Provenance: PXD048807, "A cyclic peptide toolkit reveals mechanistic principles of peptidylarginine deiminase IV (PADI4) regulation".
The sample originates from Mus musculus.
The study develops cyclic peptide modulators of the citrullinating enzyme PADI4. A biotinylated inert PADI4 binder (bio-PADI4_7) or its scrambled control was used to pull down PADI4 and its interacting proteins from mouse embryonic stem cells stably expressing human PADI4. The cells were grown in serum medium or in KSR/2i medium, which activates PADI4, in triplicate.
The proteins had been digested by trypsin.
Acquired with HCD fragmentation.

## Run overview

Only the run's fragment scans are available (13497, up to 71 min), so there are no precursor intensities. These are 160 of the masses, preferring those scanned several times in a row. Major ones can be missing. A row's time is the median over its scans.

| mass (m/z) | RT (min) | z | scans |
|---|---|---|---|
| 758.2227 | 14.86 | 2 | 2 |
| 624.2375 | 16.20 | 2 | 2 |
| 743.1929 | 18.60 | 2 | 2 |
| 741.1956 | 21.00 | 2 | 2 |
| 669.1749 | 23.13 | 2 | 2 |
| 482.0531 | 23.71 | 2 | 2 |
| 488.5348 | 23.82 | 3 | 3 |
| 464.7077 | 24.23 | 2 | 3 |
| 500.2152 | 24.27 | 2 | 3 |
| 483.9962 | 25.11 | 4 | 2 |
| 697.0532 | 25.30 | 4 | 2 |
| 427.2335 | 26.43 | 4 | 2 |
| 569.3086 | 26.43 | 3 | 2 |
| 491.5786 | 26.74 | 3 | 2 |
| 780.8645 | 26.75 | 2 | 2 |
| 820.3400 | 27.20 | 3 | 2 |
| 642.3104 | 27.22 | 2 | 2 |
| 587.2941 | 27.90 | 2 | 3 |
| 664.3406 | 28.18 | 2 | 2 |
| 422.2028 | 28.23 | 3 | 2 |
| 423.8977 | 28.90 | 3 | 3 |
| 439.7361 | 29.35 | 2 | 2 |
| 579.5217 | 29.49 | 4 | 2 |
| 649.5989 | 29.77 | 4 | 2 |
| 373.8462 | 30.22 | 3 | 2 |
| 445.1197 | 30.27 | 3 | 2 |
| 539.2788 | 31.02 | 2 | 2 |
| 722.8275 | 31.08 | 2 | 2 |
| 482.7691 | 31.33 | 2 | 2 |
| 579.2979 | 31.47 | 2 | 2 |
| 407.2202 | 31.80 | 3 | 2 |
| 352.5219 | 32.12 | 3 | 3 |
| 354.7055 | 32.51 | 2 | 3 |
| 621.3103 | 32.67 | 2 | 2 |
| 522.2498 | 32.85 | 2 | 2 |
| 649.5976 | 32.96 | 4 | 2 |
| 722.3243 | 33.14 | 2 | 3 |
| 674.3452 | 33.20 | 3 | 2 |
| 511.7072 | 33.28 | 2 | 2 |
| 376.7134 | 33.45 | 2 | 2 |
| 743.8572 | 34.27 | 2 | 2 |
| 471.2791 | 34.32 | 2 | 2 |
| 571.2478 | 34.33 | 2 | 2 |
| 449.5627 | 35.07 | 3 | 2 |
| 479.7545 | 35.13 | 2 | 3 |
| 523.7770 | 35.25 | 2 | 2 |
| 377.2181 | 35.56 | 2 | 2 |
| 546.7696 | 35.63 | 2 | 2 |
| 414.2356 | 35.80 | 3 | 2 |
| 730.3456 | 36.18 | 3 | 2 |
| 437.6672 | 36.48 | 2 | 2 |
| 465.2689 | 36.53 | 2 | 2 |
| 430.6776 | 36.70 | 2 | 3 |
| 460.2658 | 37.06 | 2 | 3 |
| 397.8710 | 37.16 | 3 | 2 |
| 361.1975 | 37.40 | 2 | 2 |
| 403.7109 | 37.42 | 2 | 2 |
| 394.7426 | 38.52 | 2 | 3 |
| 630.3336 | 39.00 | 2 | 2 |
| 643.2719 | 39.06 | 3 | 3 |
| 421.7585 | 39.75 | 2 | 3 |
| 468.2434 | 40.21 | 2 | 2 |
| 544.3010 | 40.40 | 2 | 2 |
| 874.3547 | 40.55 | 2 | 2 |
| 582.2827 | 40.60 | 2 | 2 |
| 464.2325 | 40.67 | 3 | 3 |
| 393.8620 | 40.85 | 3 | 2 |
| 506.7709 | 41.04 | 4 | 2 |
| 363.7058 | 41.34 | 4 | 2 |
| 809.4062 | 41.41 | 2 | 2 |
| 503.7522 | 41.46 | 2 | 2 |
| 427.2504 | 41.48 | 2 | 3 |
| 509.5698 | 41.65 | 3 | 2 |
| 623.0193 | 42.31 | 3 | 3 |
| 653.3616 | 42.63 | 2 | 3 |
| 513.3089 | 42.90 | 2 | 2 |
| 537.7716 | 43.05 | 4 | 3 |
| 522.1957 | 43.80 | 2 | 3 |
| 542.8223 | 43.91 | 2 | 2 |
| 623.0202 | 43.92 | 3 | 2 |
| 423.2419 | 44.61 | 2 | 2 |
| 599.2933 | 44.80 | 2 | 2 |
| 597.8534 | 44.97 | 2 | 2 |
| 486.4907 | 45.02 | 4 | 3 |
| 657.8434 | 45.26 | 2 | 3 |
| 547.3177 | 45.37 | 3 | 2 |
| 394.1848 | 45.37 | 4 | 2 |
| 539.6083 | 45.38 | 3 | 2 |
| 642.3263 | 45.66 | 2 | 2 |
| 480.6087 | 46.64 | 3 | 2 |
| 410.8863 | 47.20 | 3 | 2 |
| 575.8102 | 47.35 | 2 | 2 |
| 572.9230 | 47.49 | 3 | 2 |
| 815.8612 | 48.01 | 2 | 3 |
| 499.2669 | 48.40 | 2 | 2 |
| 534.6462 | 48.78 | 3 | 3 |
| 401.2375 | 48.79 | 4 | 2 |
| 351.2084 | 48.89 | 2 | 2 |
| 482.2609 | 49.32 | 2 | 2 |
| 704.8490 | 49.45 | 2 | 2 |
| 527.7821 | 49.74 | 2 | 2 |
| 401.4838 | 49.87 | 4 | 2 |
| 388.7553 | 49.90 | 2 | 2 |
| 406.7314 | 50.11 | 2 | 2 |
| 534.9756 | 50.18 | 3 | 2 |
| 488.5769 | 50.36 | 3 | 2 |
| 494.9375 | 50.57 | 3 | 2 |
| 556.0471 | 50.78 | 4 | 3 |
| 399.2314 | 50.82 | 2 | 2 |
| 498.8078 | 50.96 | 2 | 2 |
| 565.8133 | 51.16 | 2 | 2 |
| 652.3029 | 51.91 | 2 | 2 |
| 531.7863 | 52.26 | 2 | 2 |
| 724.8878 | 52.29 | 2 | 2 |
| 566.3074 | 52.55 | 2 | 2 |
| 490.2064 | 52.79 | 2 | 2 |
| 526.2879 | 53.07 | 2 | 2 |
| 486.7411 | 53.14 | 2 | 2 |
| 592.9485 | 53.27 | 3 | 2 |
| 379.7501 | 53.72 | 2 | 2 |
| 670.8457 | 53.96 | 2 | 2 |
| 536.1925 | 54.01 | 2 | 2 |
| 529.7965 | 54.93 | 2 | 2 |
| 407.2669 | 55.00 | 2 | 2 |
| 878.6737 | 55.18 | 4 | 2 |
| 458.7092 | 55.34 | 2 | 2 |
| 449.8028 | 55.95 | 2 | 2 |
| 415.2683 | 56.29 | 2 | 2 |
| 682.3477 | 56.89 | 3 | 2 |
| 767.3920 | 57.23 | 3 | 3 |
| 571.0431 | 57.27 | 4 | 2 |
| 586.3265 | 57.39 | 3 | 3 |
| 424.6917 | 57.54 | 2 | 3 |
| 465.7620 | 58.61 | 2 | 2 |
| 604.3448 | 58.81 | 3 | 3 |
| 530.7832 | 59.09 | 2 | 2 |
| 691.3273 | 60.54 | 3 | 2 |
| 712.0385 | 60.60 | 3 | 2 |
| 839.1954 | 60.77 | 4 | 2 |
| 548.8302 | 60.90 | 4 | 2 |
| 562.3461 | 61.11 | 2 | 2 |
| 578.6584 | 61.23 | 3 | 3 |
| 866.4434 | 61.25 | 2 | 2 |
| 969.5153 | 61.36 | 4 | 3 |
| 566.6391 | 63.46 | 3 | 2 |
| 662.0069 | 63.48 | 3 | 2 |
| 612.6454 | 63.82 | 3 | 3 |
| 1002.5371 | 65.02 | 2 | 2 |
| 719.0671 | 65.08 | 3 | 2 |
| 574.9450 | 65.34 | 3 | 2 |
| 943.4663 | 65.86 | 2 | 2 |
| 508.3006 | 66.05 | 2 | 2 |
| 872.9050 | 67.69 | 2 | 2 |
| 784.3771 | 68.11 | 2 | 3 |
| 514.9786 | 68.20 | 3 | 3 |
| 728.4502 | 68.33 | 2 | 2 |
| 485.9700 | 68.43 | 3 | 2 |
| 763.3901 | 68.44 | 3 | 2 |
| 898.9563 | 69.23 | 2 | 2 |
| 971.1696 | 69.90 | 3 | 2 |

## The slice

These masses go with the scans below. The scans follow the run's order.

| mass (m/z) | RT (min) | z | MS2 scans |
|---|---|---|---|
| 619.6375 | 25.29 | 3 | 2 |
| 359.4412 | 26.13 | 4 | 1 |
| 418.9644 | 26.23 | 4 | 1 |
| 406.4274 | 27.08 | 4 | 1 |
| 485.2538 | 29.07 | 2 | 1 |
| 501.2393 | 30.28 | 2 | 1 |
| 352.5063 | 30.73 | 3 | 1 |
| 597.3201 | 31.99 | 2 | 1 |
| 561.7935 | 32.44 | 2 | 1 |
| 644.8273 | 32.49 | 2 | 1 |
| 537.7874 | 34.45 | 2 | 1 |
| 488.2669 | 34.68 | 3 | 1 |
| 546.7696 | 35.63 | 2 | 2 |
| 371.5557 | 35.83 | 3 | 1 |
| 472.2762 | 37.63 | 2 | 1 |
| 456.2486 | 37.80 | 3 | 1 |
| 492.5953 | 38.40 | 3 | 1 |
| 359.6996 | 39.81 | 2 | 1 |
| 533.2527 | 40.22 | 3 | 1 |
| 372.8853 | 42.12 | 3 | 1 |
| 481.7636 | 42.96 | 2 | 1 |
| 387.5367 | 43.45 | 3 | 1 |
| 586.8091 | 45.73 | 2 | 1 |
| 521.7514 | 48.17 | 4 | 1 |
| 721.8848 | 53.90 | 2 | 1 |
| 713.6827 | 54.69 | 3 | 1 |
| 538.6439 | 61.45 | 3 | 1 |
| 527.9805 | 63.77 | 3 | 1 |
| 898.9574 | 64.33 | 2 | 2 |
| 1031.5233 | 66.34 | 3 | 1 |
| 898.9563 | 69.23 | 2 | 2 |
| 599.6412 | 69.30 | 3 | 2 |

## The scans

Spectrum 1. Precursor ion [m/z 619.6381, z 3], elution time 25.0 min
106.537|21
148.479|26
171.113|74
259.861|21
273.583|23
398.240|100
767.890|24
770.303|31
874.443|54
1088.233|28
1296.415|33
Interpreted peaks:
| m/z | ion |
|---|---|
| 398.24 | y4+ |
| 874.44 | y8+ |
| 171.11 | b2+ +LG |
Putative IDs:
* LGANQENQQPNHQPPGK: low, 60%

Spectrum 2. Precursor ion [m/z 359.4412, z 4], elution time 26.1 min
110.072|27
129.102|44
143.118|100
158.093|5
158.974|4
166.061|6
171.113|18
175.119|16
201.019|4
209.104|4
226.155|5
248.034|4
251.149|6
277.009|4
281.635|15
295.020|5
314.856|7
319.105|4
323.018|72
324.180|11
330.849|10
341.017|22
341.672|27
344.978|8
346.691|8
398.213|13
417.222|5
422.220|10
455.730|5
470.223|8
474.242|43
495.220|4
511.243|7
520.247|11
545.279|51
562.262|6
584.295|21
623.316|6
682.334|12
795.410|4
Interpreted peaks:
| m/z | ion |
|---|---|
| 175.12 | y1+ +R |
| 417.22 | y5+ |
| 474.24 | y6+ +G |
| 545.28 | y7+ +A |
| 682.33 | y8+ +H |
| 341.67 | y8++ |
| 795.41 | y9+ +I |
| 398.21 | y9++ |
| 455.73 | y10++ +D |
| 520.25 | y11++ +E |
| 584.30 | y12++ +K |
| 422.22 | y13+++ +P |
| 171.11 | b2+ +AV |
| 158.09 | y1-NH3+ |
| 511.24 | y11-H2O++ |
| 143.12 | a2+ |
| 209.10 | internal HA |
| 226.16 | internal PK |
| 251.15 | internal IH |
| 470.22 | internal PKED |
| 495.22 | internal EDIH |
| 110.07 | imm(H) |
Putative IDs:
* AVPKEDIHAGGGGAR: high, 99%

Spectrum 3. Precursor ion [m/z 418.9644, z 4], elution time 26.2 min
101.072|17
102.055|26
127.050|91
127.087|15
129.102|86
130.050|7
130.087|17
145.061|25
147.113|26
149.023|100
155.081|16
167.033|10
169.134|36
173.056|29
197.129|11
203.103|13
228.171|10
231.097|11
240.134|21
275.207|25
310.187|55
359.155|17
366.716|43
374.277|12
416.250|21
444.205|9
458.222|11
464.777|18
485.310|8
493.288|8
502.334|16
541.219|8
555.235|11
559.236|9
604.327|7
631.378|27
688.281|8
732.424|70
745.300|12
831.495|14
Interpreted peaks:
| m/z | ion |
|---|---|
| 147.11 | y1+ +K |
| 275.21 | y2+ +K |
| 374.28 | y3+ +V |
| 502.33 | y4+ +Q |
| 631.38 | y5+ +E |
| 732.42 | y6+ +T |
| 366.72 | y6++ |
| 831.50 | y7+ +V |
| 416.25 | y7++ |
| 464.78 | y8++ +P |
| 310.19 | y8+++ |
| 493.29 | y9++ +G |
| 173.06 | b2+ +GD |
| 559.24 | b5+ +EKE |
| 688.28 | b6+ +E |
| 745.30 | b7+ +G |
| 129.10 | y1-H2O+ |
| 130.09 | y1-NH3+ |
| 485.31 | y4-NH3+ |
| 145.06 | a2+ |
| 127.09 | internal GP-CO |
| 155.08 | internal GP |
| 169.13 | internal PV-CO |
| 197.13 | internal PV |
| 203.10 | internal TE-CO |
| 228.17 | internal VK |
| 231.10 | internal TE |
| 359.16 | internal TEQ |
| 458.22 | internal VTEQ |
| 101.07 | imm(Q) |
| 102.06 | imm(E) |
Putative IDs:
* GDEKEEGPVTEQVKK: high, 99%

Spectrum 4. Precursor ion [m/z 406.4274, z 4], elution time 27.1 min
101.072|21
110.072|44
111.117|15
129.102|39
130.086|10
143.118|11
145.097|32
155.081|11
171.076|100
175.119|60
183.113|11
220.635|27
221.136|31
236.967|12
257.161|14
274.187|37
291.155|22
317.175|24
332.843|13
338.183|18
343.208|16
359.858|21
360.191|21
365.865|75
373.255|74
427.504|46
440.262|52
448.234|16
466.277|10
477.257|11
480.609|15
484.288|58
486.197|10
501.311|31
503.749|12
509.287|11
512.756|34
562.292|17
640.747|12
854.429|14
Interpreted peaks:
| m/z | ion |
|---|---|
| 175.12 | y1+ +R |
| 338.18 | y2+ +Y |
| 466.28 | y3+ +K |
| 291.16 | y4++ +D |
| 486.20 | y7++ +C[Carbamidomethyl]DD |
| 640.75 | y10++ +HGD |
| 427.50 | y10+++ |
| 155.08 | b2-H2O+ |
| 145.10 | a2+ |
| 110.07 | imm(H) |
Putative IDs:
* TAGIHGDC[Carbamidomethyl]DDDKYR: fairly high, 90%

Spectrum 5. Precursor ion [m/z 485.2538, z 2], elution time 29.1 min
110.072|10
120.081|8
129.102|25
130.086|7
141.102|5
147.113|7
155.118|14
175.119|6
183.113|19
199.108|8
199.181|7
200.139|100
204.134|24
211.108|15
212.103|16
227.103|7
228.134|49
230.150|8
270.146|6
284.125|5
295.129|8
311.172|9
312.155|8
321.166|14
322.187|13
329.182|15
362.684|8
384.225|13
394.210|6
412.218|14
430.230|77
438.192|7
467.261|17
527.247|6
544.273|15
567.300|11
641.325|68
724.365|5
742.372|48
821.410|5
Interpreted peaks:
| m/z | ion |
|---|---|
| 147.11 | y1+ +K |
| 204.13 | y2+ +G |
| 430.23 | y4+ +PE |
| 544.27 | y5+ +N |
| 641.33 | y6+ +P |
| 321.17 | y6++ |
| 742.37 | y7+ +T |
| 228.13 | b2+ +NL |
| 329.18 | b3+ +T |
| 129.10 | y1-H2O+ |
| 130.09 | y1-NH3+ |
| 412.22 | y4-H2O+ |
| 527.25 | y5-NH3+ |
| 724.37 | y7-H2O+ |
| 362.68 | y7-H2O++ |
| 211.11 | b2-NH3+ |
| 311.17 | b3-H2O+ |
| 312.16 | b3-NH3+ |
| 200.14 | a2+ |
| 199.11 | internal TP |
| 212.10 | internal PN |
| 227.10 | internal PE |
| 284.13 | internal PEG |
Putative IDs:
* NLTPNPEGK: high, 99%

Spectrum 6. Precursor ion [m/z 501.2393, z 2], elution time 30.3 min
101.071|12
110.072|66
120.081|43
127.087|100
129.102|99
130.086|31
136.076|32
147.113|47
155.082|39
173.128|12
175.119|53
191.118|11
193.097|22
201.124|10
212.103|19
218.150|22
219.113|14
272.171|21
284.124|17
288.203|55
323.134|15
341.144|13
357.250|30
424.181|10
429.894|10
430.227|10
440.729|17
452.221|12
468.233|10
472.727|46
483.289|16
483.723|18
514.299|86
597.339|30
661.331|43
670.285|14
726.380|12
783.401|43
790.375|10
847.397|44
Interpreted peaks:
| m/z | ion |
|---|---|
| 175.12 | y1+ +R |
| 288.20 | y2+ +I |
| 514.30 | y4+ +PE |
| 661.33 | y5+ +M[Oxidation] |
| 790.38 | y6+ +E |
| 847.40 | y7+ +G |
| 472.73 | y8++ +P |
| 155.08 | b2+ +GP |
| 212.10 | b3+ +G |
| 341.14 | b4+ +E |
| 597.34 | y5-CH4SO+ |
| 726.38 | y6-CH4SO+ |
| 783.40 | y7-CH4SO+ |
| 440.73 | y8-CH4SO++ |
| 323.13 | b4-H2O+ |
| 424.18 | b5-CH4SO+ |
| 127.09 | a2+ |
| 284.12 | internal PGE |
Putative IDs:
* GPGEM[Oxidation]PEIR: high, 99%

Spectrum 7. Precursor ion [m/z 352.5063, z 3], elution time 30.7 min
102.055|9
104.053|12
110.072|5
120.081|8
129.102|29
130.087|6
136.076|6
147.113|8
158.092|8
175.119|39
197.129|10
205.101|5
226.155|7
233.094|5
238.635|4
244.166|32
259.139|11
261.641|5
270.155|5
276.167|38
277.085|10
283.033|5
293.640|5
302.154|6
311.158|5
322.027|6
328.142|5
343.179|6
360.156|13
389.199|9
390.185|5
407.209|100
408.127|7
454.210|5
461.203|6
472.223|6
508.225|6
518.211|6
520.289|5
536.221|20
Interpreted peaks:
| m/z | ion |
|---|---|
| 175.12 | y1+ +R |
| 276.17 | y2+ +T |
| 407.21 | y3+ +M |
| 520.29 | y4+ +I |
| 536.22 | b4+ |
| 158.09 | y1-NH3+ |
| 259.14 | y2-NH3+ |
| 389.20 | y3-H2O+ |
| 390.19 | y3-NH3+ |
| 343.18 | b3-CH4SO+ |
| 472.22 | b4-CH4SO+ |
| 518.21 | b4-H2O+ |
| 508.23 | a4+ |
| 205.10 | internal MT-CO |
| 233.09 | internal MT |
| 277.09 | internal M[Oxidation]E |
| 408.13 | internal MM[Oxidation]E |
| 102.06 | imm(E) |
| 104.05 | imm(M) |
Putative IDs:
* KMM[Oxidation]EIMTR: low, 60%
* KM[Oxidation]MEIMTR: low, 40%
The peaks do not settle the modification site.

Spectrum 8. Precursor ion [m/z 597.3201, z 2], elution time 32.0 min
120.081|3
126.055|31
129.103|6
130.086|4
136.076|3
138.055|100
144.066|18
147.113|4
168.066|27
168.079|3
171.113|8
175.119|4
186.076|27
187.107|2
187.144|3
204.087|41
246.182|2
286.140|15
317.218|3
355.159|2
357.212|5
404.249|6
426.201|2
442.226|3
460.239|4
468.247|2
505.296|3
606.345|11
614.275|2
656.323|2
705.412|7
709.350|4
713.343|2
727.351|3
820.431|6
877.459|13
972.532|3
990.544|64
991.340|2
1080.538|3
Interpreted peaks:
| m/z | ion |
|---|---|
| 147.11 | y1+ +K |
| 246.18 | y2+ +V |
| 317.22 | y3+ +A |
| 404.25 | y4+ +S |
| 505.30 | y5+ +T |
| 606.35 | y6+ +T |
| 705.41 | y7+ +V |
| 820.43 | y8+ +D |
| 877.46 | y9+ +G |
| 171.11 | b2+ +IG |
| 286.14 | b3+ +D |
| 129.10 | y1-H2O+ |
| 130.09 | y1-NH3+ |
| 468.25 | b5-H2O+ |
| 656.32 | b7-H2O+ |
| 138.06 | HexNAc fragment oxonium |
| 144.07 | HexNAc fragment oxonium |
| 168.07 | HexNAc-2H2O oxonium |
| 186.08 | HexNAc-H2O oxonium |
| 204.09 | HexNAc oxonium |
| 990.54 | Y0+ |
Putative IDs:
* IGDVTTSAVK, carrying O-linked sugar of composition HexNAc1 (+203.079 Da) at an undetermined site: fairly high, 90%

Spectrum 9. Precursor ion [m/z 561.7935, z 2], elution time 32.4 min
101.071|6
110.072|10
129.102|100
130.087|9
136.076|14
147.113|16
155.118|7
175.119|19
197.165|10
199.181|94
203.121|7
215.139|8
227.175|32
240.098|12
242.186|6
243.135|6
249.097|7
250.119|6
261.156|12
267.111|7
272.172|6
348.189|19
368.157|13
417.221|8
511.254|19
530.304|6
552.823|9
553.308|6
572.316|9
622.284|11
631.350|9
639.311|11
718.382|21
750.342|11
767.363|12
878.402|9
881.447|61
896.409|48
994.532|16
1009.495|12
Interpreted peaks:
| m/z | ion |
|---|---|
| 147.11 | y1+ +K |
| 261.16 | y2+ +N |
| 348.19 | y3+ +S |
| 511.25 | y4+ +Y |
| 639.31 | y5+ +Q |
| 767.36 | y6+ +Q |
| 896.41 | y7+ +E |
| 1009.50 | y8+ +L |
| 227.18 | b2+ +LL |
| 129.10 | y1-H2O+ |
| 130.09 | y1-NH3+ |
| 622.28 | y5-NH3+ |
| 750.34 | y6-NH3+ |
| 878.40 | y7-H2O+ |
| 199.18 | a2+ |
| 215.14 | internal LE-CO |
| 243.14 | internal LE |
| 101.07 | imm(Q) |
| 136.08 | imm(Y) |
Putative IDs:
* LLEQQYSNK: high, 99%

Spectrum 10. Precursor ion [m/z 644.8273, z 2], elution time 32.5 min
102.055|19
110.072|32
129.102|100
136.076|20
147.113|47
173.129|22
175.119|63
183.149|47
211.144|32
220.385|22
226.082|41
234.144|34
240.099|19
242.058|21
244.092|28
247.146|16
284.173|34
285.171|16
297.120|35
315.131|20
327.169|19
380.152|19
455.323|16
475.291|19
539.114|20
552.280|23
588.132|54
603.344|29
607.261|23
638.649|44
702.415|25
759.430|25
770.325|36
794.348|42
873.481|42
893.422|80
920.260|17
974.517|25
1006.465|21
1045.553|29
Interpreted peaks:
| m/z | ion |
|---|---|
| 147.11 | y1+ +K |
| 234.14 | y2+ +S |
| 475.29 | y4+ +QL |
| 603.34 | y5+ +Q |
| 702.42 | y6+ +V |
| 759.43 | y7+ +G |
| 873.48 | y8+ +N |
| 974.52 | y9+ +T |
| 1045.55 | y10+ +A |
| 244.09 | b2+ +EN |
| 315.13 | b3+ +A |
| 129.10 | y1-H2O+ |
| 226.08 | b2-H2O+ |
| 297.12 | b3-H2O+ |
| 102.06 | a1+ |
Putative IDs:
* ENATNGVQQLSK: high, 99%

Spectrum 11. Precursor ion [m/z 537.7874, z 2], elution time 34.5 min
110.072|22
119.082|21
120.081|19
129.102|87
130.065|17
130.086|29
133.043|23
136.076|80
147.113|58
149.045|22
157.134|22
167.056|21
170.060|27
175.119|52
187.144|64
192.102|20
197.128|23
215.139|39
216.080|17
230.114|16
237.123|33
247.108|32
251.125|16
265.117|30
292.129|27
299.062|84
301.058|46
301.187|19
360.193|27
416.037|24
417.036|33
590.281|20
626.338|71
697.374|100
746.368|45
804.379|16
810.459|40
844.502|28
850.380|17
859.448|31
Interpreted peaks:
| m/z | ion |
|---|---|
| 175.12 | y1+ +R |
| 626.34 | y6+ |
| 697.37 | y7+ +A |
| 810.46 | y8+ +I |
| 265.12 | b2+ +YT |
| 247.11 | b2-H2O+ |
| 360.19 | b3-H2O+ |
| 237.12 | a2+ |
| 110.07 | imm(H) |
| 136.08 | imm(Y) |
Putative IDs:
* YTIAGASVHR: fairly high, 90%

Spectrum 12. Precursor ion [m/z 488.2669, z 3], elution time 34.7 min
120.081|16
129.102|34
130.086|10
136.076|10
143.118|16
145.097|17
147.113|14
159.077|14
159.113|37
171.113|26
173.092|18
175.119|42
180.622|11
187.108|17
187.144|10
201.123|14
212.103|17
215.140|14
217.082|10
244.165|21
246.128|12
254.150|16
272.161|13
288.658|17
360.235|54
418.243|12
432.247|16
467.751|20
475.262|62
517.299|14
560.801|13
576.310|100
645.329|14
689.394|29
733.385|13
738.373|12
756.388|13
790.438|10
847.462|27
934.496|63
Interpreted peaks:
| m/z | ion |
|---|---|
| 175.12 | y1+ +R |
| 360.24 | y3+ +GK |
| 180.62 | y3++ |
| 475.26 | y4+ +N[Deamidated] |
| 576.31 | y5+ +T |
| 288.66 | y5++ |
| 689.39 | y6+ +I |
| 790.44 | y7+ +T |
| 847.46 | y8+ +G |
| 934.50 | y9+ +S |
| 467.75 | y9++ |
| 560.80 | y11++ +SV |
| 171.11 | b2+ +LG |
| 272.16 | b3+ +T |
| 254.15 | b3-H2O+ |
| 756.39 | b9-H2O+ |
| 143.12 | a2+ |
| 244.17 | a3+ |
| 145.10 | internal TA-CO |
| 159.08 | internal GT |
| 159.11 | internal SV-CO |
| 173.09 | internal TA |
| 187.11 | internal SV |
| 187.14 | internal TI-CO |
| 215.14 | internal TI |
| 217.08 | internal TN[Deamidated] |
Putative IDs:
* LGTASVSGTITN[Deamidated]GKR: high, 99%

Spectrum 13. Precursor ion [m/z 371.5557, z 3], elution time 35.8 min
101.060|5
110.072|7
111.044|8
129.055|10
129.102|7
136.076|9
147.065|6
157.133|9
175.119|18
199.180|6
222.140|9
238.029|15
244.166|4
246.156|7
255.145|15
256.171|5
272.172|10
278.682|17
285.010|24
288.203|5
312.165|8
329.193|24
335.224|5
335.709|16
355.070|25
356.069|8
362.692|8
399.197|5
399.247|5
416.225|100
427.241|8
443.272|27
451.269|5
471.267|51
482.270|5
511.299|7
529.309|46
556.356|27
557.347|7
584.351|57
Interpreted peaks:
| m/z | ion |
|---|---|
| 175.12 | y1+ +R |
| 272.17 | y2+ +P |
| 329.19 | y3+ +G |
| 416.23 | y4+ +S |
| 529.31 | y5+ +L |
| 471.27 | b5+ |
| 584.35 | b6+ +L |
| 255.15 | y2-NH3+ |
| 312.17 | y3-NH3+ |
| 399.20 | y4-NH3+ |
| 511.30 | y5-H2O+ |
| 443.27 | a5+ |
| 556.36 | a6+ |
Putative IDs:
* GRGTVLLSGPR: high, 99%

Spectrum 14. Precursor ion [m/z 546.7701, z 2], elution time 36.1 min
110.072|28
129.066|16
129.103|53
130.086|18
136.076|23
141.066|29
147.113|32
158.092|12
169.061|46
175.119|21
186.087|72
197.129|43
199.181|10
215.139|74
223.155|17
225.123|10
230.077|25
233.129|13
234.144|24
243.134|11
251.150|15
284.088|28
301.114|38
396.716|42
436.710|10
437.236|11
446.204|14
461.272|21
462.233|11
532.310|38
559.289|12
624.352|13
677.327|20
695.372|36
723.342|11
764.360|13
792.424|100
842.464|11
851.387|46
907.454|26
Interpreted peaks:
| m/z | ion |
|---|---|
| 147.11 | y1+ +K |
| 234.14 | y2+ +S |
| 461.27 | y4+ +NL |
| 532.31 | y5+ +A |
| 695.37 | y6+ +Y |
| 792.42 | y7+ +P |
| 396.72 | y7++ |
| 907.45 | y8+ +D |
| 186.09 | b2+ +AN |
| 301.11 | b3+ +D |
| 129.10 | y1-H2O+ |
| 130.09 | y1-NH3+ |
| 169.06 | b2-NH3+ |
| 284.09 | b3-NH3+ |
| 158.09 | a2+ |
| 230.08 | internal ND |
| 446.20 | internal PYAN |
| 462.23 | internal YANL |
| 559.29 | internal PYANL |
| 136.08 | imm(Y) |
Putative IDs:
* ANDPYANLSK: high, 99%

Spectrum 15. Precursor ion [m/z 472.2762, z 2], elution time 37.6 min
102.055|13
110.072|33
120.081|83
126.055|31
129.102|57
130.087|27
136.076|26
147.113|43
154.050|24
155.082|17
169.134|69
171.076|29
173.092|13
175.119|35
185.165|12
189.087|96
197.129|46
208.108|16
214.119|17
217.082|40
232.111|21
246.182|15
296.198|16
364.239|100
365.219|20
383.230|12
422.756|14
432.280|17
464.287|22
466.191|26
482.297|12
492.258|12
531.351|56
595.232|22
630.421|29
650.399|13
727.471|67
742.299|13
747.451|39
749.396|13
Interpreted peaks:
| m/z | ion |
|---|---|
| 147.11 | y1+ +K |
| 246.18 | y2+ +V |
| 432.28 | y4+ +SV |
| 531.35 | y5+ +V |
| 630.42 | y6+ +V |
| 727.47 | y7+ +P |
| 364.24 | y7++ |
| 217.08 | b2+ +SE |
| 129.10 | y1-H2O+ |
| 130.09 | y1-NH3+ |
| 189.09 | a2+ |
| 296.20 | internal PVV |
| 383.23 | internal PVVS |
| 482.30 | internal PVVSV |
| 102.06 | imm(E) |
Putative IDs:
* SEPVVSVVK: high, 99%

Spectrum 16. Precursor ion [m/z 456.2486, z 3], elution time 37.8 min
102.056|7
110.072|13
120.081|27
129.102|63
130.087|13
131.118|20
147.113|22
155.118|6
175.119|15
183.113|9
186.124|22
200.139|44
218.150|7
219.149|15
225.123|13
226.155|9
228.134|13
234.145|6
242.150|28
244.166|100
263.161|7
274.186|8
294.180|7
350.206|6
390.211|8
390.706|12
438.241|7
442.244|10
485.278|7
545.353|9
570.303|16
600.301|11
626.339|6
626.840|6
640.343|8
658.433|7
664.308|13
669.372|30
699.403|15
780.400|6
Interpreted peaks:
| m/z | ion |
|---|---|
| 147.11 | y1+ +K |
| 218.15 | y2+ +A |
| 263.16 | y5++ +GHL |
| 640.34 | y6+ +D |
| 570.30 | y10++ |
| 626.84 | y11++ +L |
| 228.13 | b2+ +NL |
| 485.28 | b4+ +KE |
| 129.10 | y1-H2O+ |
| 130.09 | y1-NH3+ |
| 200.14 | a2+ |
| 102.06 | imm(E) |
| 110.07 | imm(H) |
Putative IDs:
* NLKELEDGHLAK: high, 99%

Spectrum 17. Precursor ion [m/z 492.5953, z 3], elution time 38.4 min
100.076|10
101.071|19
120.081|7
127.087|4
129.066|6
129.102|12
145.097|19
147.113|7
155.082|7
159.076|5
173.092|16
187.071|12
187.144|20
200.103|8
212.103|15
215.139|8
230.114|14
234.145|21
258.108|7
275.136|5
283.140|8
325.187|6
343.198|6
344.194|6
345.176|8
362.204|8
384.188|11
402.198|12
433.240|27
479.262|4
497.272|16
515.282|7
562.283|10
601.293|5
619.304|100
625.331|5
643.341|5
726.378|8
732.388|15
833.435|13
Interpreted peaks:
| m/z | ion |
|---|---|
| 147.11 | y1+ +K |
| 234.15 | y2+ +S |
| 362.20 | y3+ +Q |
| 433.24 | y4+ +A |
| 562.28 | y5+ +E |
| 619.30 | y6+ +G |
| 732.39 | y7+ +L |
| 833.44 | y8+ +T |
| 173.09 | b2+ +AT |
| 402.20 | b4+ +QT |
| 515.28 | b5+ +L |
| 643.34 | b6+ +Q |
| 129.10 | y1-H2O+ |
| 344.19 | y3-H2O+ |
| 345.18 | y3-NH3+ |
| 601.29 | y6-H2O+ |
| 155.08 | b2-H2O+ |
| 283.14 | b3-H2O+ |
| 384.19 | b4-H2O+ |
| 497.27 | b5-H2O+ |
| 625.33 | b6-H2O+ |
| 726.38 | b7-H2O+ |
| 145.10 | a2+ |
| 159.08 | internal GE-CO |
| 187.07 | internal GE |
| 187.14 | internal TL-CO |
| 200.10 | internal AQ |
| 212.10 | internal TQ-H2O |
| 215.14 | internal TL |
| 230.11 | internal TQ |
| 258.11 | internal GEA |
| 325.19 | internal QTL-H2O |
| 343.20 | internal QTL |
| 101.07 | imm(Q) |
Putative IDs:
* ATQTLQTLGEAQSK: high, 99%

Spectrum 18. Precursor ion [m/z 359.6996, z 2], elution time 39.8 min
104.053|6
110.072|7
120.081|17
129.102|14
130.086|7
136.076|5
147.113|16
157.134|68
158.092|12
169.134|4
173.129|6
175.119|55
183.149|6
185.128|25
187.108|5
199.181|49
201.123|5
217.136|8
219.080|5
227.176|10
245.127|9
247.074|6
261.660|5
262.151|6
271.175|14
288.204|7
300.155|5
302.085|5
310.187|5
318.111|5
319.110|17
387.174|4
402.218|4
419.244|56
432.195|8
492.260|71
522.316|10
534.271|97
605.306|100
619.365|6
Interpreted peaks:
| m/z | ion |
|---|---|
| 147.11 | y1+ +K |
| 534.27 | y5+ |
| 605.31 | y6+ +A |
| 185.13 | b2+ +IA |
| 129.10 | y1-H2O+ |
| 130.09 | y1-NH3+ |
| 187.11 | y2-NH3+ |
| 157.13 | a2+ |
Putative IDs:
* IAC[Carbamidomethyl]GLGK: medium, 80%

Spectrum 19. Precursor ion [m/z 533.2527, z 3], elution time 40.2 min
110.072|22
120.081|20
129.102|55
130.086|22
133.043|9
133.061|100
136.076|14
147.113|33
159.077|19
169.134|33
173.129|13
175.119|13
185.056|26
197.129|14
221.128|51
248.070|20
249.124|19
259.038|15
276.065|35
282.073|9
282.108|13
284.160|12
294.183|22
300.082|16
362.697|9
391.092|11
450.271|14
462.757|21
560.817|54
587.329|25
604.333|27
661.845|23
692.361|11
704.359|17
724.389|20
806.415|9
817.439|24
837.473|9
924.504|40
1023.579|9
Interpreted peaks:
| m/z | ion |
|---|---|
| 147.11 | y1+ +K |
| 294.18 | y2+ +F |
| 197.13 | y3++ +V |
| 450.27 | y4+ +G |
| 587.33 | y5+ +H |
| 724.39 | y6+ +H |
| 362.70 | y6++ |
| 837.47 | y7+ +L |
| 924.50 | y8+ +S |
| 462.76 | y8++ |
| 1023.58 | y9+ +V |
| 560.82 | y10++ +P |
| 604.33 | y11++ +S |
| 661.85 | y12++ +D |
| 276.07 | b2+ +DC[Carbamidomethyl] |
| 391.09 | b3+ +D |
| 129.10 | y1-H2O+ |
| 130.09 | y1-NH3+ |
| 248.07 | a2+ |
| 284.16 | internal SPV |
| 110.07 | imm(H) |
| 120.08 | imm(F) |
| 133.04 | imm(C(cam)) |
Putative IDs:
* DC[Carbamidomethyl]DSPVSLHHGVFK: high, 99%

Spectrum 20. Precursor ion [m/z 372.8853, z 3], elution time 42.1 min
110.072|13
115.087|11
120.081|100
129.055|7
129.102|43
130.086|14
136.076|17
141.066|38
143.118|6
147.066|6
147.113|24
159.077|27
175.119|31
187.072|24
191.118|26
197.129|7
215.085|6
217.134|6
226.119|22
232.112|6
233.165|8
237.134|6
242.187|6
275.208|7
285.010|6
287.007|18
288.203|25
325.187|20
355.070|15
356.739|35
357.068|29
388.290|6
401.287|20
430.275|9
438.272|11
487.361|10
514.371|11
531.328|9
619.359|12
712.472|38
Interpreted peaks:
| m/z | ion |
|---|---|
| 147.11 | y1+ +K |
| 275.21 | y2+ +K |
| 388.29 | y3+ +L |
| 487.36 | y4+ +V |
| 712.47 | y6+ +PQ |
| 356.74 | y6++ |
| 430.28 | y7++ +F |
| 187.07 | b2+ +AD |
| 129.10 | y1-H2O+ |
| 130.09 | y1-NH3+ |
| 159.08 | a2+ |
| 325.19 | internal PQV |
| 438.27 | internal PQVL |
| 120.08 | imm(F) |
Putative IDs:
* ADAFPQVLKK: high, 99%

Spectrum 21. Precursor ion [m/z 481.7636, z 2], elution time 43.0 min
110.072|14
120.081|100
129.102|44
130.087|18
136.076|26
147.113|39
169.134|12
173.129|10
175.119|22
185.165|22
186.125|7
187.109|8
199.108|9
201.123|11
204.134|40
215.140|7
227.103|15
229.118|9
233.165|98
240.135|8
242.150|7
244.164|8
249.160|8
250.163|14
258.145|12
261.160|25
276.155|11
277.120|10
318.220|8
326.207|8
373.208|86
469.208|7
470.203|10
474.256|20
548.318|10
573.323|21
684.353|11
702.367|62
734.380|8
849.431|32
Interpreted peaks:
| m/z | ion |
|---|---|
| 147.11 | y1+ +K |
| 276.16 | y2+ +E |
| 373.21 | y3+ +P |
| 474.26 | y4+ +T |
| 573.32 | y5+ +V |
| 702.37 | y6+ +E |
| 849.43 | y7+ +F |
| 261.16 | b2+ +LF |
| 129.10 | y1-H2O+ |
| 130.09 | y1-NH3+ |
| 258.15 | y2-H2O+ |
| 229.12 | y4-NH3++ |
| 684.35 | y6-H2O+ |
| 233.17 | a2+ |
| 173.13 | internal VT-CO |
| 199.11 | internal TP |
| 201.12 | internal VT |
| 227.10 | internal PE |
| 277.12 | internal FE |
| 120.08 | imm(F) |
Putative IDs:
* LFEVTPEK: high, 99%

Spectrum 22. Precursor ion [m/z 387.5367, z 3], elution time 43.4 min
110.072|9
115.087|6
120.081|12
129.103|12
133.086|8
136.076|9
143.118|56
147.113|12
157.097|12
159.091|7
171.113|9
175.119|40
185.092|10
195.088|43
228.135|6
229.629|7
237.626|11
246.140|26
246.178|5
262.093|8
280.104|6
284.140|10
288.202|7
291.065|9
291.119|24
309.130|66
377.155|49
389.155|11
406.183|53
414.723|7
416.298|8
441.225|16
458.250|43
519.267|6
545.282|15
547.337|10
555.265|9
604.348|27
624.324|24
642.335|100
Interpreted peaks:
| m/z | ion |
|---|---|
| 175.12 | y1+ +R |
| 458.25 | y3+ +PW |
| 229.63 | y3++ |
| 545.28 | y4+ +S |
| 642.34 | y5+ +P |
| 195.09 | b2+ +GH |
| 309.13 | b3+ +N |
| 406.18 | b4+ +P |
| 519.27 | b5+ +L |
| 441.23 | y3-NH3+ |
| 624.32 | y5-H2O+ |
| 291.12 | b3-H2O+ |
| 389.16 | b4-NH3+ |
| 157.10 | internal PS-CO |
| 185.09 | internal PS |
| 284.14 | internal PW |
| 110.07 | imm(H) |
| 159.09 | imm(W) |
Putative IDs:
* GHNPLPSPWR: high, 99%

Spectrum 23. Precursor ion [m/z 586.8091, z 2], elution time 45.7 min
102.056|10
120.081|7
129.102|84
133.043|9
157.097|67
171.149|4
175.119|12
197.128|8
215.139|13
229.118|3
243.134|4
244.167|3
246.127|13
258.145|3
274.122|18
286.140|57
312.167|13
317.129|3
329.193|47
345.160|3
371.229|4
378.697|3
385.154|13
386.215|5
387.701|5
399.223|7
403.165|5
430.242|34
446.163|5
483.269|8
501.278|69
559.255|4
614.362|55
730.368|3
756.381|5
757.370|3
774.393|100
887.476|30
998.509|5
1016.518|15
Interpreted peaks:
| m/z | ion |
|---|---|
| 175.12 | y1+ +R |
| 329.19 | y3+ +PG |
| 430.24 | y4+ +T |
| 501.28 | y5+ +A |
| 614.36 | y6+ +I |
| 774.39 | y7+ +C[Carbamidomethyl] |
| 387.70 | y7++ |
| 887.48 | y8+ +I |
| 1016.52 | y9+ +E |
| 157.10 | b2+ +GV |
| 286.14 | b3+ +E |
| 399.22 | b4+ +I |
| 559.26 | b5+ +C[Carbamidomethyl] |
| 312.17 | y3-NH3+ |
| 483.27 | y5-H2O+ |
| 756.38 | y7-H2O+ |
| 757.37 | y7-NH3+ |
| 378.70 | y7-H2O++ |
| 129.10 | a2+ |
| 258.15 | a3+ |
| 371.23 | a4+ |
| 215.14 | internal EI-CO |
| 229.12 | internal VE |
| 243.13 | internal EI |
| 246.13 | internal IC[Carbamidomethyl]-CO |
| 274.12 | internal IC[Carbamidomethyl] |
| 345.16 | internal C[Carbamidomethyl]IA |
| 385.15 | internal EIC[Carbamidomethyl]-H2O |
| 403.17 | internal EIC[Carbamidomethyl] |
| 102.06 | imm(E) |
| 133.04 | imm(C(cam)) |
Putative IDs:
* GVEIC[Carbamidomethyl]IATPGR: high, 99%

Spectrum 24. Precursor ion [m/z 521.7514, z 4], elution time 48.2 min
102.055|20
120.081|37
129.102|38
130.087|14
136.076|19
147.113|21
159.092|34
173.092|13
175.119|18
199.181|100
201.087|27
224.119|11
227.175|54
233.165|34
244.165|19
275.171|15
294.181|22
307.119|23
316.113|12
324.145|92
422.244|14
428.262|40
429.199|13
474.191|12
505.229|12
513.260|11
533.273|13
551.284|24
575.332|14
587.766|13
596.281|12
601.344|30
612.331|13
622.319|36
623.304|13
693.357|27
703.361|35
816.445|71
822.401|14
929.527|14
Interpreted peaks:
| m/z | ion |
|---|---|
| 147.11 | y1+ +K |
| 294.18 | y2+ +F |
| 422.24 | y3+ +Q |
| 551.28 | y4+ +E |
| 622.32 | y5+ +A |
| 693.36 | y6+ +A |
| 822.40 | y7+ +E |
| 324.15 | b2+ +WH |
| 596.28 | b10++ |
| 129.10 | y1-H2O+ |
| 130.09 | y1-NH3+ |
| 533.27 | y4-H2O+ |
| 587.77 | b10-NH3++ |
| 102.06 | imm(E) |
| 120.08 | imm(F) |
| 159.09 | imm(W) |
Putative IDs:
* WHPDKNLDNAAEAAEQFK: high, 99%

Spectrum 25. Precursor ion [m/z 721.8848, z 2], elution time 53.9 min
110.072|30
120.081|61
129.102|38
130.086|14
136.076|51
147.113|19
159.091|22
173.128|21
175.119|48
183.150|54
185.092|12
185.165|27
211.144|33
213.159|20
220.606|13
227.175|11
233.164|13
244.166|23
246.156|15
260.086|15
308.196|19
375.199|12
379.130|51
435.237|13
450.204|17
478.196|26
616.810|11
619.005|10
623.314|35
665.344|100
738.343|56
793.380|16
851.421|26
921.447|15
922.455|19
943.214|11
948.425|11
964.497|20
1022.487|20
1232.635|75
Interpreted peaks:
| m/z | ion |
|---|---|
| 175.12 | y1+ +R |
| 246.16 | y2+ +A |
| 375.20 | y3+ +E |
| 793.38 | y7+ |
| 921.45 | y8+ +Q |
| 1022.49 | y9+ +T |
| 1232.64 | y11+ +PI |
| 616.81 | y11++ |
| 665.34 | y12++ +P |
| 211.14 | b2+ +LP |
| 308.20 | b3+ +P |
| 183.15 | a2+ |
| 120.08 | imm(F) |
Putative IDs:
* LPPITQFAAEEAR: high, 99%

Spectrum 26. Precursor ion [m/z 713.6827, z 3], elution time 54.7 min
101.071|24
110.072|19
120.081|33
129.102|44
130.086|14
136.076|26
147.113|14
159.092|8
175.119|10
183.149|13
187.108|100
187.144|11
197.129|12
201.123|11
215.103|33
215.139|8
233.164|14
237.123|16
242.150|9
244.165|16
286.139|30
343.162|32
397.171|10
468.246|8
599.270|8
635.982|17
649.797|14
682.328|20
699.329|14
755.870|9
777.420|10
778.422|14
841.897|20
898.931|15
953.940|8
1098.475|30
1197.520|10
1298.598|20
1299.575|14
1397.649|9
Interpreted peaks: -
Putative IDs: none found

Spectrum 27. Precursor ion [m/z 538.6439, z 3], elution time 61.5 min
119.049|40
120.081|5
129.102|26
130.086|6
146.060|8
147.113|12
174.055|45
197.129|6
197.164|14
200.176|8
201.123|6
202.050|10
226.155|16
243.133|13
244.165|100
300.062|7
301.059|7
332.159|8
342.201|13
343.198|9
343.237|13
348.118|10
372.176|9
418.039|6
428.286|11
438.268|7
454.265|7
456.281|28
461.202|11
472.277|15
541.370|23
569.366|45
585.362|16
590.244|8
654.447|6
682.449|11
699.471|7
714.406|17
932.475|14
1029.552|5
Interpreted peaks:
| m/z | ion |
|---|---|
| 147.11 | y1+ +K |
| 244.17 | y2+ +P |
| 343.24 | y3+ +V |
| 472.28 | y4+ +E |
| 585.36 | y5+ +I |
| 714.41 | y6+ +E |
| 932.48 | y7+ +W[Dioxidation] |
| 343.20 | b3+ +KVD |
| 456.28 | b4+ +L |
| 569.37 | b5+ +I |
| 682.45 | b6+ +I |
| 1029.55 | b8+ +W[Dioxidation]E |
| 129.10 | y1-H2O+ |
| 130.09 | y1-NH3+ |
| 226.16 | y2-H2O+ |
| 454.27 | y4-H2O+ |
| 438.27 | b4-H2O+ |
| 200.18 | a2+ |
| 428.29 | a4+ |
| 541.37 | a5+ |
| 197.13 | internal VP |
| 243.13 | internal EI |
| 332.16 | internal IW[Dioxidation] |
| 342.20 | internal DLI |
| 348.12 | internal W[Dioxidation]E |
| 372.18 | internal EIE |
| 461.20 | internal IW[Dioxidation]E |
| 590.24 | internal W[Dioxidation]EIE |
Putative IDs:
* KVDLIIW[Dioxidation]EIEVPK: fairly high, 90%

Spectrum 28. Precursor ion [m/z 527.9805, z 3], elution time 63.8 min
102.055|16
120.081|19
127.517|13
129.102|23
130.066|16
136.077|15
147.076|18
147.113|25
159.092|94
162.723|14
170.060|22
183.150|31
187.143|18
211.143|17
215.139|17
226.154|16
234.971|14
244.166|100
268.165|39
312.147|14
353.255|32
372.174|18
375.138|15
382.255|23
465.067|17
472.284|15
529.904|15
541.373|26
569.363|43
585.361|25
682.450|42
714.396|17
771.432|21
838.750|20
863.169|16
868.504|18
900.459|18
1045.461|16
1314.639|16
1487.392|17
Compared with scan 27, this peptide measures about 31.99 Da lighter. The peaks in common include scan 27's b5+, b6+, y1+, y2+, y5+ and y6+.
Interpreted peaks:
| m/z | ion |
|---|---|
| 147.11 | y1+ +K |
| 244.17 | y2+ +P |
| 585.36 | y5+ +IEV |
| 714.40 | y6+ +E |
| 569.36 | b5+ |
| 682.45 | b6+ +I |
| 129.10 | y1-H2O+ |
| 226.15 | y2-H2O+ |
| 211.14 | b2-NH3+ |
| 541.37 | a5+ |
| 372.17 | internal EIE |
| 102.06 | imm(E) |
| 159.09 | imm(W) |
Putative IDs:
* KVDLIIWEIEVPK: high, 99%

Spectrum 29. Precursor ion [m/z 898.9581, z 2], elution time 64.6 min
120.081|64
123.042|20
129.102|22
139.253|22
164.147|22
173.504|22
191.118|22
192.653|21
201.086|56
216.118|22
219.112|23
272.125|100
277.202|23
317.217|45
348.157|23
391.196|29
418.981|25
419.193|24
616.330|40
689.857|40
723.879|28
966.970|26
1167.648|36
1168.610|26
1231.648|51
Interpreted peaks:
| m/z | ion |
|---|---|
| 317.22 | y3+ +LGK |
| 1231.65 | y11+ |
| 616.33 | y11++ |
| 689.86 | y12++ +F |
| 201.09 | b2+ +AQ[Deamidated] |
| 272.13 | b3+ +A |
| 419.19 | b4+ +F |
| 129.10 | y1-H2O+ |
| 1167.65 | y11-CH4SO+ |
| 391.20 | a4+ |
| 191.12 | internal AF-CO |
| 219.11 | internal AF |
| 348.16 | internal Q[Deamidated]AF |
| 120.08 | imm(F) |
Putative IDs:
* AQ[Deamidated]AFFPNM[Oxidation]VNMLVLGK: low, 45%
* AQ[Deamidated]AFFPNMVNM[Oxidation]LVLGK: low, 40%
The peaks do not settle the modification site.

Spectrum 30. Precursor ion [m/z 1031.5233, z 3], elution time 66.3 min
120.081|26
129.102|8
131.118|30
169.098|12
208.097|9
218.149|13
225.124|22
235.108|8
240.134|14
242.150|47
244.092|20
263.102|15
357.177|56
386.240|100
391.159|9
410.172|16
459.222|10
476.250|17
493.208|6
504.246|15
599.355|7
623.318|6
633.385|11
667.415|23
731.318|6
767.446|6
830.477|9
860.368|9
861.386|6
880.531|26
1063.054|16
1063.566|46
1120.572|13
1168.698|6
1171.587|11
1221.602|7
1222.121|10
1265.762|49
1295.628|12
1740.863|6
Interpreted peaks:
| m/z | ion |
|---|---|
| 218.15 | y2+ +AK |
| 386.24 | y4+ +PA |
| 667.42 | y7+ +PAI |
| 830.48 | y8+ +Y |
| 1265.76 | y12+ |
| 633.39 | y12++ |
| 1120.57 | y20++ |
| 242.15 | b2+ +LQ |
| 357.18 | b3+ +D |
| 504.25 | b4+ +F |
| 129.10 | y1-H2O+ |
| 225.12 | b2-NH3+ |
| 476.25 | a4+ |
| 169.10 | internal PA |
| 235.11 | internal DF-CO |
| 240.13 | internal PAA |
| 244.09 | internal QD |
| 263.10 | internal DF |
| 391.16 | internal QDF |
| 410.17 | internal DFF |
| 599.36 | internal PPKLY |
| 120.08 | imm(F) |
Putative IDs:
* LQDFFTTDPDLEEFEPPKLYPAIPAAK: fairly high, 90%

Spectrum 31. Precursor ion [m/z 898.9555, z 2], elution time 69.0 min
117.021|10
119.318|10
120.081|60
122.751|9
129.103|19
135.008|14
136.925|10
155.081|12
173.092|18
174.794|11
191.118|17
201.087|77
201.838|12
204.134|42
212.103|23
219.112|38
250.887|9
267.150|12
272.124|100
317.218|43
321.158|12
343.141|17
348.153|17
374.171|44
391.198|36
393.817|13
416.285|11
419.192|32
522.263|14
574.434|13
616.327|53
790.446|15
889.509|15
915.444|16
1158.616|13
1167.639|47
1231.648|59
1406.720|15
Interpreted peaks:
| m/z | ion |
|---|---|
| 204.13 | y2+ +GK |
| 317.22 | y3+ +L |
| 416.29 | y4+ +V |
| 790.45 | y7+ +NM[Oxidation]L |
| 889.51 | y8+ +V |
| 1231.65 | y11+ +PNM |
| 616.33 | y11++ |
| 201.09 | b2+ +AQ[Deamidated] |
| 272.12 | b3+ +A |
| 419.19 | b4+ +F |
| 129.10 | y1-H2O+ |
| 173.09 | a2+ |
| 391.20 | a4+ |
| 191.12 | internal AF-CO |
| 212.10 | internal PN |
| 219.11 | internal AF |
| 343.14 | internal PNM |
| 348.15 | internal Q[Deamidated]AF |
| 120.08 | imm(F) |
Putative IDs:
* AQ[Deamidated]AFFPNMVNM[Oxidation]LVLGK: high, 98%

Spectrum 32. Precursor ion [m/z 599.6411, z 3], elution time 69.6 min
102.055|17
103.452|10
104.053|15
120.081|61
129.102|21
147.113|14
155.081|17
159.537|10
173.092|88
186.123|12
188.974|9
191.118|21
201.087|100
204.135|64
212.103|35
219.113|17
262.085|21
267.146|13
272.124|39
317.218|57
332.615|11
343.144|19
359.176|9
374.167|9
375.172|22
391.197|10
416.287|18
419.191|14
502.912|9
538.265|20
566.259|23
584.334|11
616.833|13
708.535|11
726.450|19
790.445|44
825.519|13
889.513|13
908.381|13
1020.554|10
Same neutral mass as scan 31, in a different charge state. Shared peaks include scan 31's b2+, b3+, b4+, y2+, y3+, y4+, y7+ and y8+.
Interpreted peaks:
| m/z | ion |
|---|---|
| 147.11 | y1+ +K |
| 204.14 | y2+ +G |
| 317.22 | y3+ +L |
| 416.29 | y4+ +V |
| 790.45 | y7+ +NM[Oxidation]L |
| 889.51 | y8+ +V |
| 1020.55 | y9+ +M |
| 201.09 | b2+ +AQ[Deamidated] |
| 272.12 | b3+ +A |
| 419.19 | b4+ +F |
| 566.26 | b5+ +F |
| 908.38 | b8+ +PNM |
| 129.10 | y1-H2O+ |
| 186.12 | y2-H2O+ |
| 726.45 | y7-CH4SO+ |
| 825.52 | y8-CH4SO+ |
| 173.09 | a2+ |
| 391.20 | a4+ |
| 538.27 | a5+ |
| 191.12 | internal AF-CO |
| 212.10 | internal PN |
| 219.11 | internal AF |
| 262.09 | internal NM[Oxidation] |
| 343.14 | internal PNM |
| 375.17 | internal NM[Oxidation]L |
| 104.05 | imm(M) |
| 120.08 | imm(F) |
Putative IDs:
* AQ[Deamidated]AFFPNMVNM[Oxidation]LVLGK: high, 98%

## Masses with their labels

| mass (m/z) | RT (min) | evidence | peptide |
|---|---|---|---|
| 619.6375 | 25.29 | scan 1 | LGANQENQQPNHQPPGK (uncertain) |
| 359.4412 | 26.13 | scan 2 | AVPKEDIHAGGGGAR |
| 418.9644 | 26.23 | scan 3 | GDEKEEGPVTEQVKK |
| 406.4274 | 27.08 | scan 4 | TAGIHGDC[Carbamidomethyl]DDDKYR |
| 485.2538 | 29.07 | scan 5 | NLTPNPEGK |
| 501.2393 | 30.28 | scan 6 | GPGEM[Oxidation]PEIR |
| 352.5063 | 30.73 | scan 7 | KMM[Oxidation]EIMTR (site uncertain) |
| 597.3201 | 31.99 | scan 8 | IGDVTTSAVK + O-linked sugar of composition HexNAc1 (+203.079 Da) (site open) |
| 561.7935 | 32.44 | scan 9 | LLEQQYSNK |
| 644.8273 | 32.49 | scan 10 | ENATNGVQQLSK |
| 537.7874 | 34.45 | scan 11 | YTIAGASVHR |
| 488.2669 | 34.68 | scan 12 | LGTASVSGTITN[Deamidated]GKR |
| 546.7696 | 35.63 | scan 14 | ANDPYANLSK |
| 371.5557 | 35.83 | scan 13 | GRGTVLLSGPR |
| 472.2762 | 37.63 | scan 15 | SEPVVSVVK |
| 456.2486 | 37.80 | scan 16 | NLKELEDGHLAK |
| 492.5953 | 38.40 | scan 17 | ATQTLQTLGEAQSK |
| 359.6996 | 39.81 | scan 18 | IAC[Carbamidomethyl]GLGK (uncertain) |
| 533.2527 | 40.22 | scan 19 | DC[Carbamidomethyl]DSPVSLHHGVFK |
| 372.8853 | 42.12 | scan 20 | ADAFPQVLKK |
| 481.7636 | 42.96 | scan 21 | LFEVTPEK |
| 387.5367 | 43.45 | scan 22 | GHNPLPSPWR |
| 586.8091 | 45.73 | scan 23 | GVEIC[Carbamidomethyl]IATPGR |
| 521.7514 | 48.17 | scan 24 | WHPDKNLDNAAEAAEQFK |
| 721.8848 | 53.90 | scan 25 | LPPITQFAAEEAR |
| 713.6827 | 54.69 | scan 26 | unknown |
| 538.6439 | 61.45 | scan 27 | KVDLIIW[Dioxidation]EIEVPK |
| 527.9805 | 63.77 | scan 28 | KVDLIIWEIEVPK |
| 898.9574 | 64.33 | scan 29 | AQ[Deamidated]AFFPNM[Oxidation]VNMLVLGK (site uncertain) |
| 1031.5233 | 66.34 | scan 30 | LQDFFTTDPDLEEFEPPKLYPAIPAAK |
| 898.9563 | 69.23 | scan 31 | AQ[Deamidated]AFFPNMVNM[Oxidation]LVLGK |
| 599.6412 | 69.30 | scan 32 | AQ[Deamidated]AFFPNMVNM[Oxidation]LVLGK |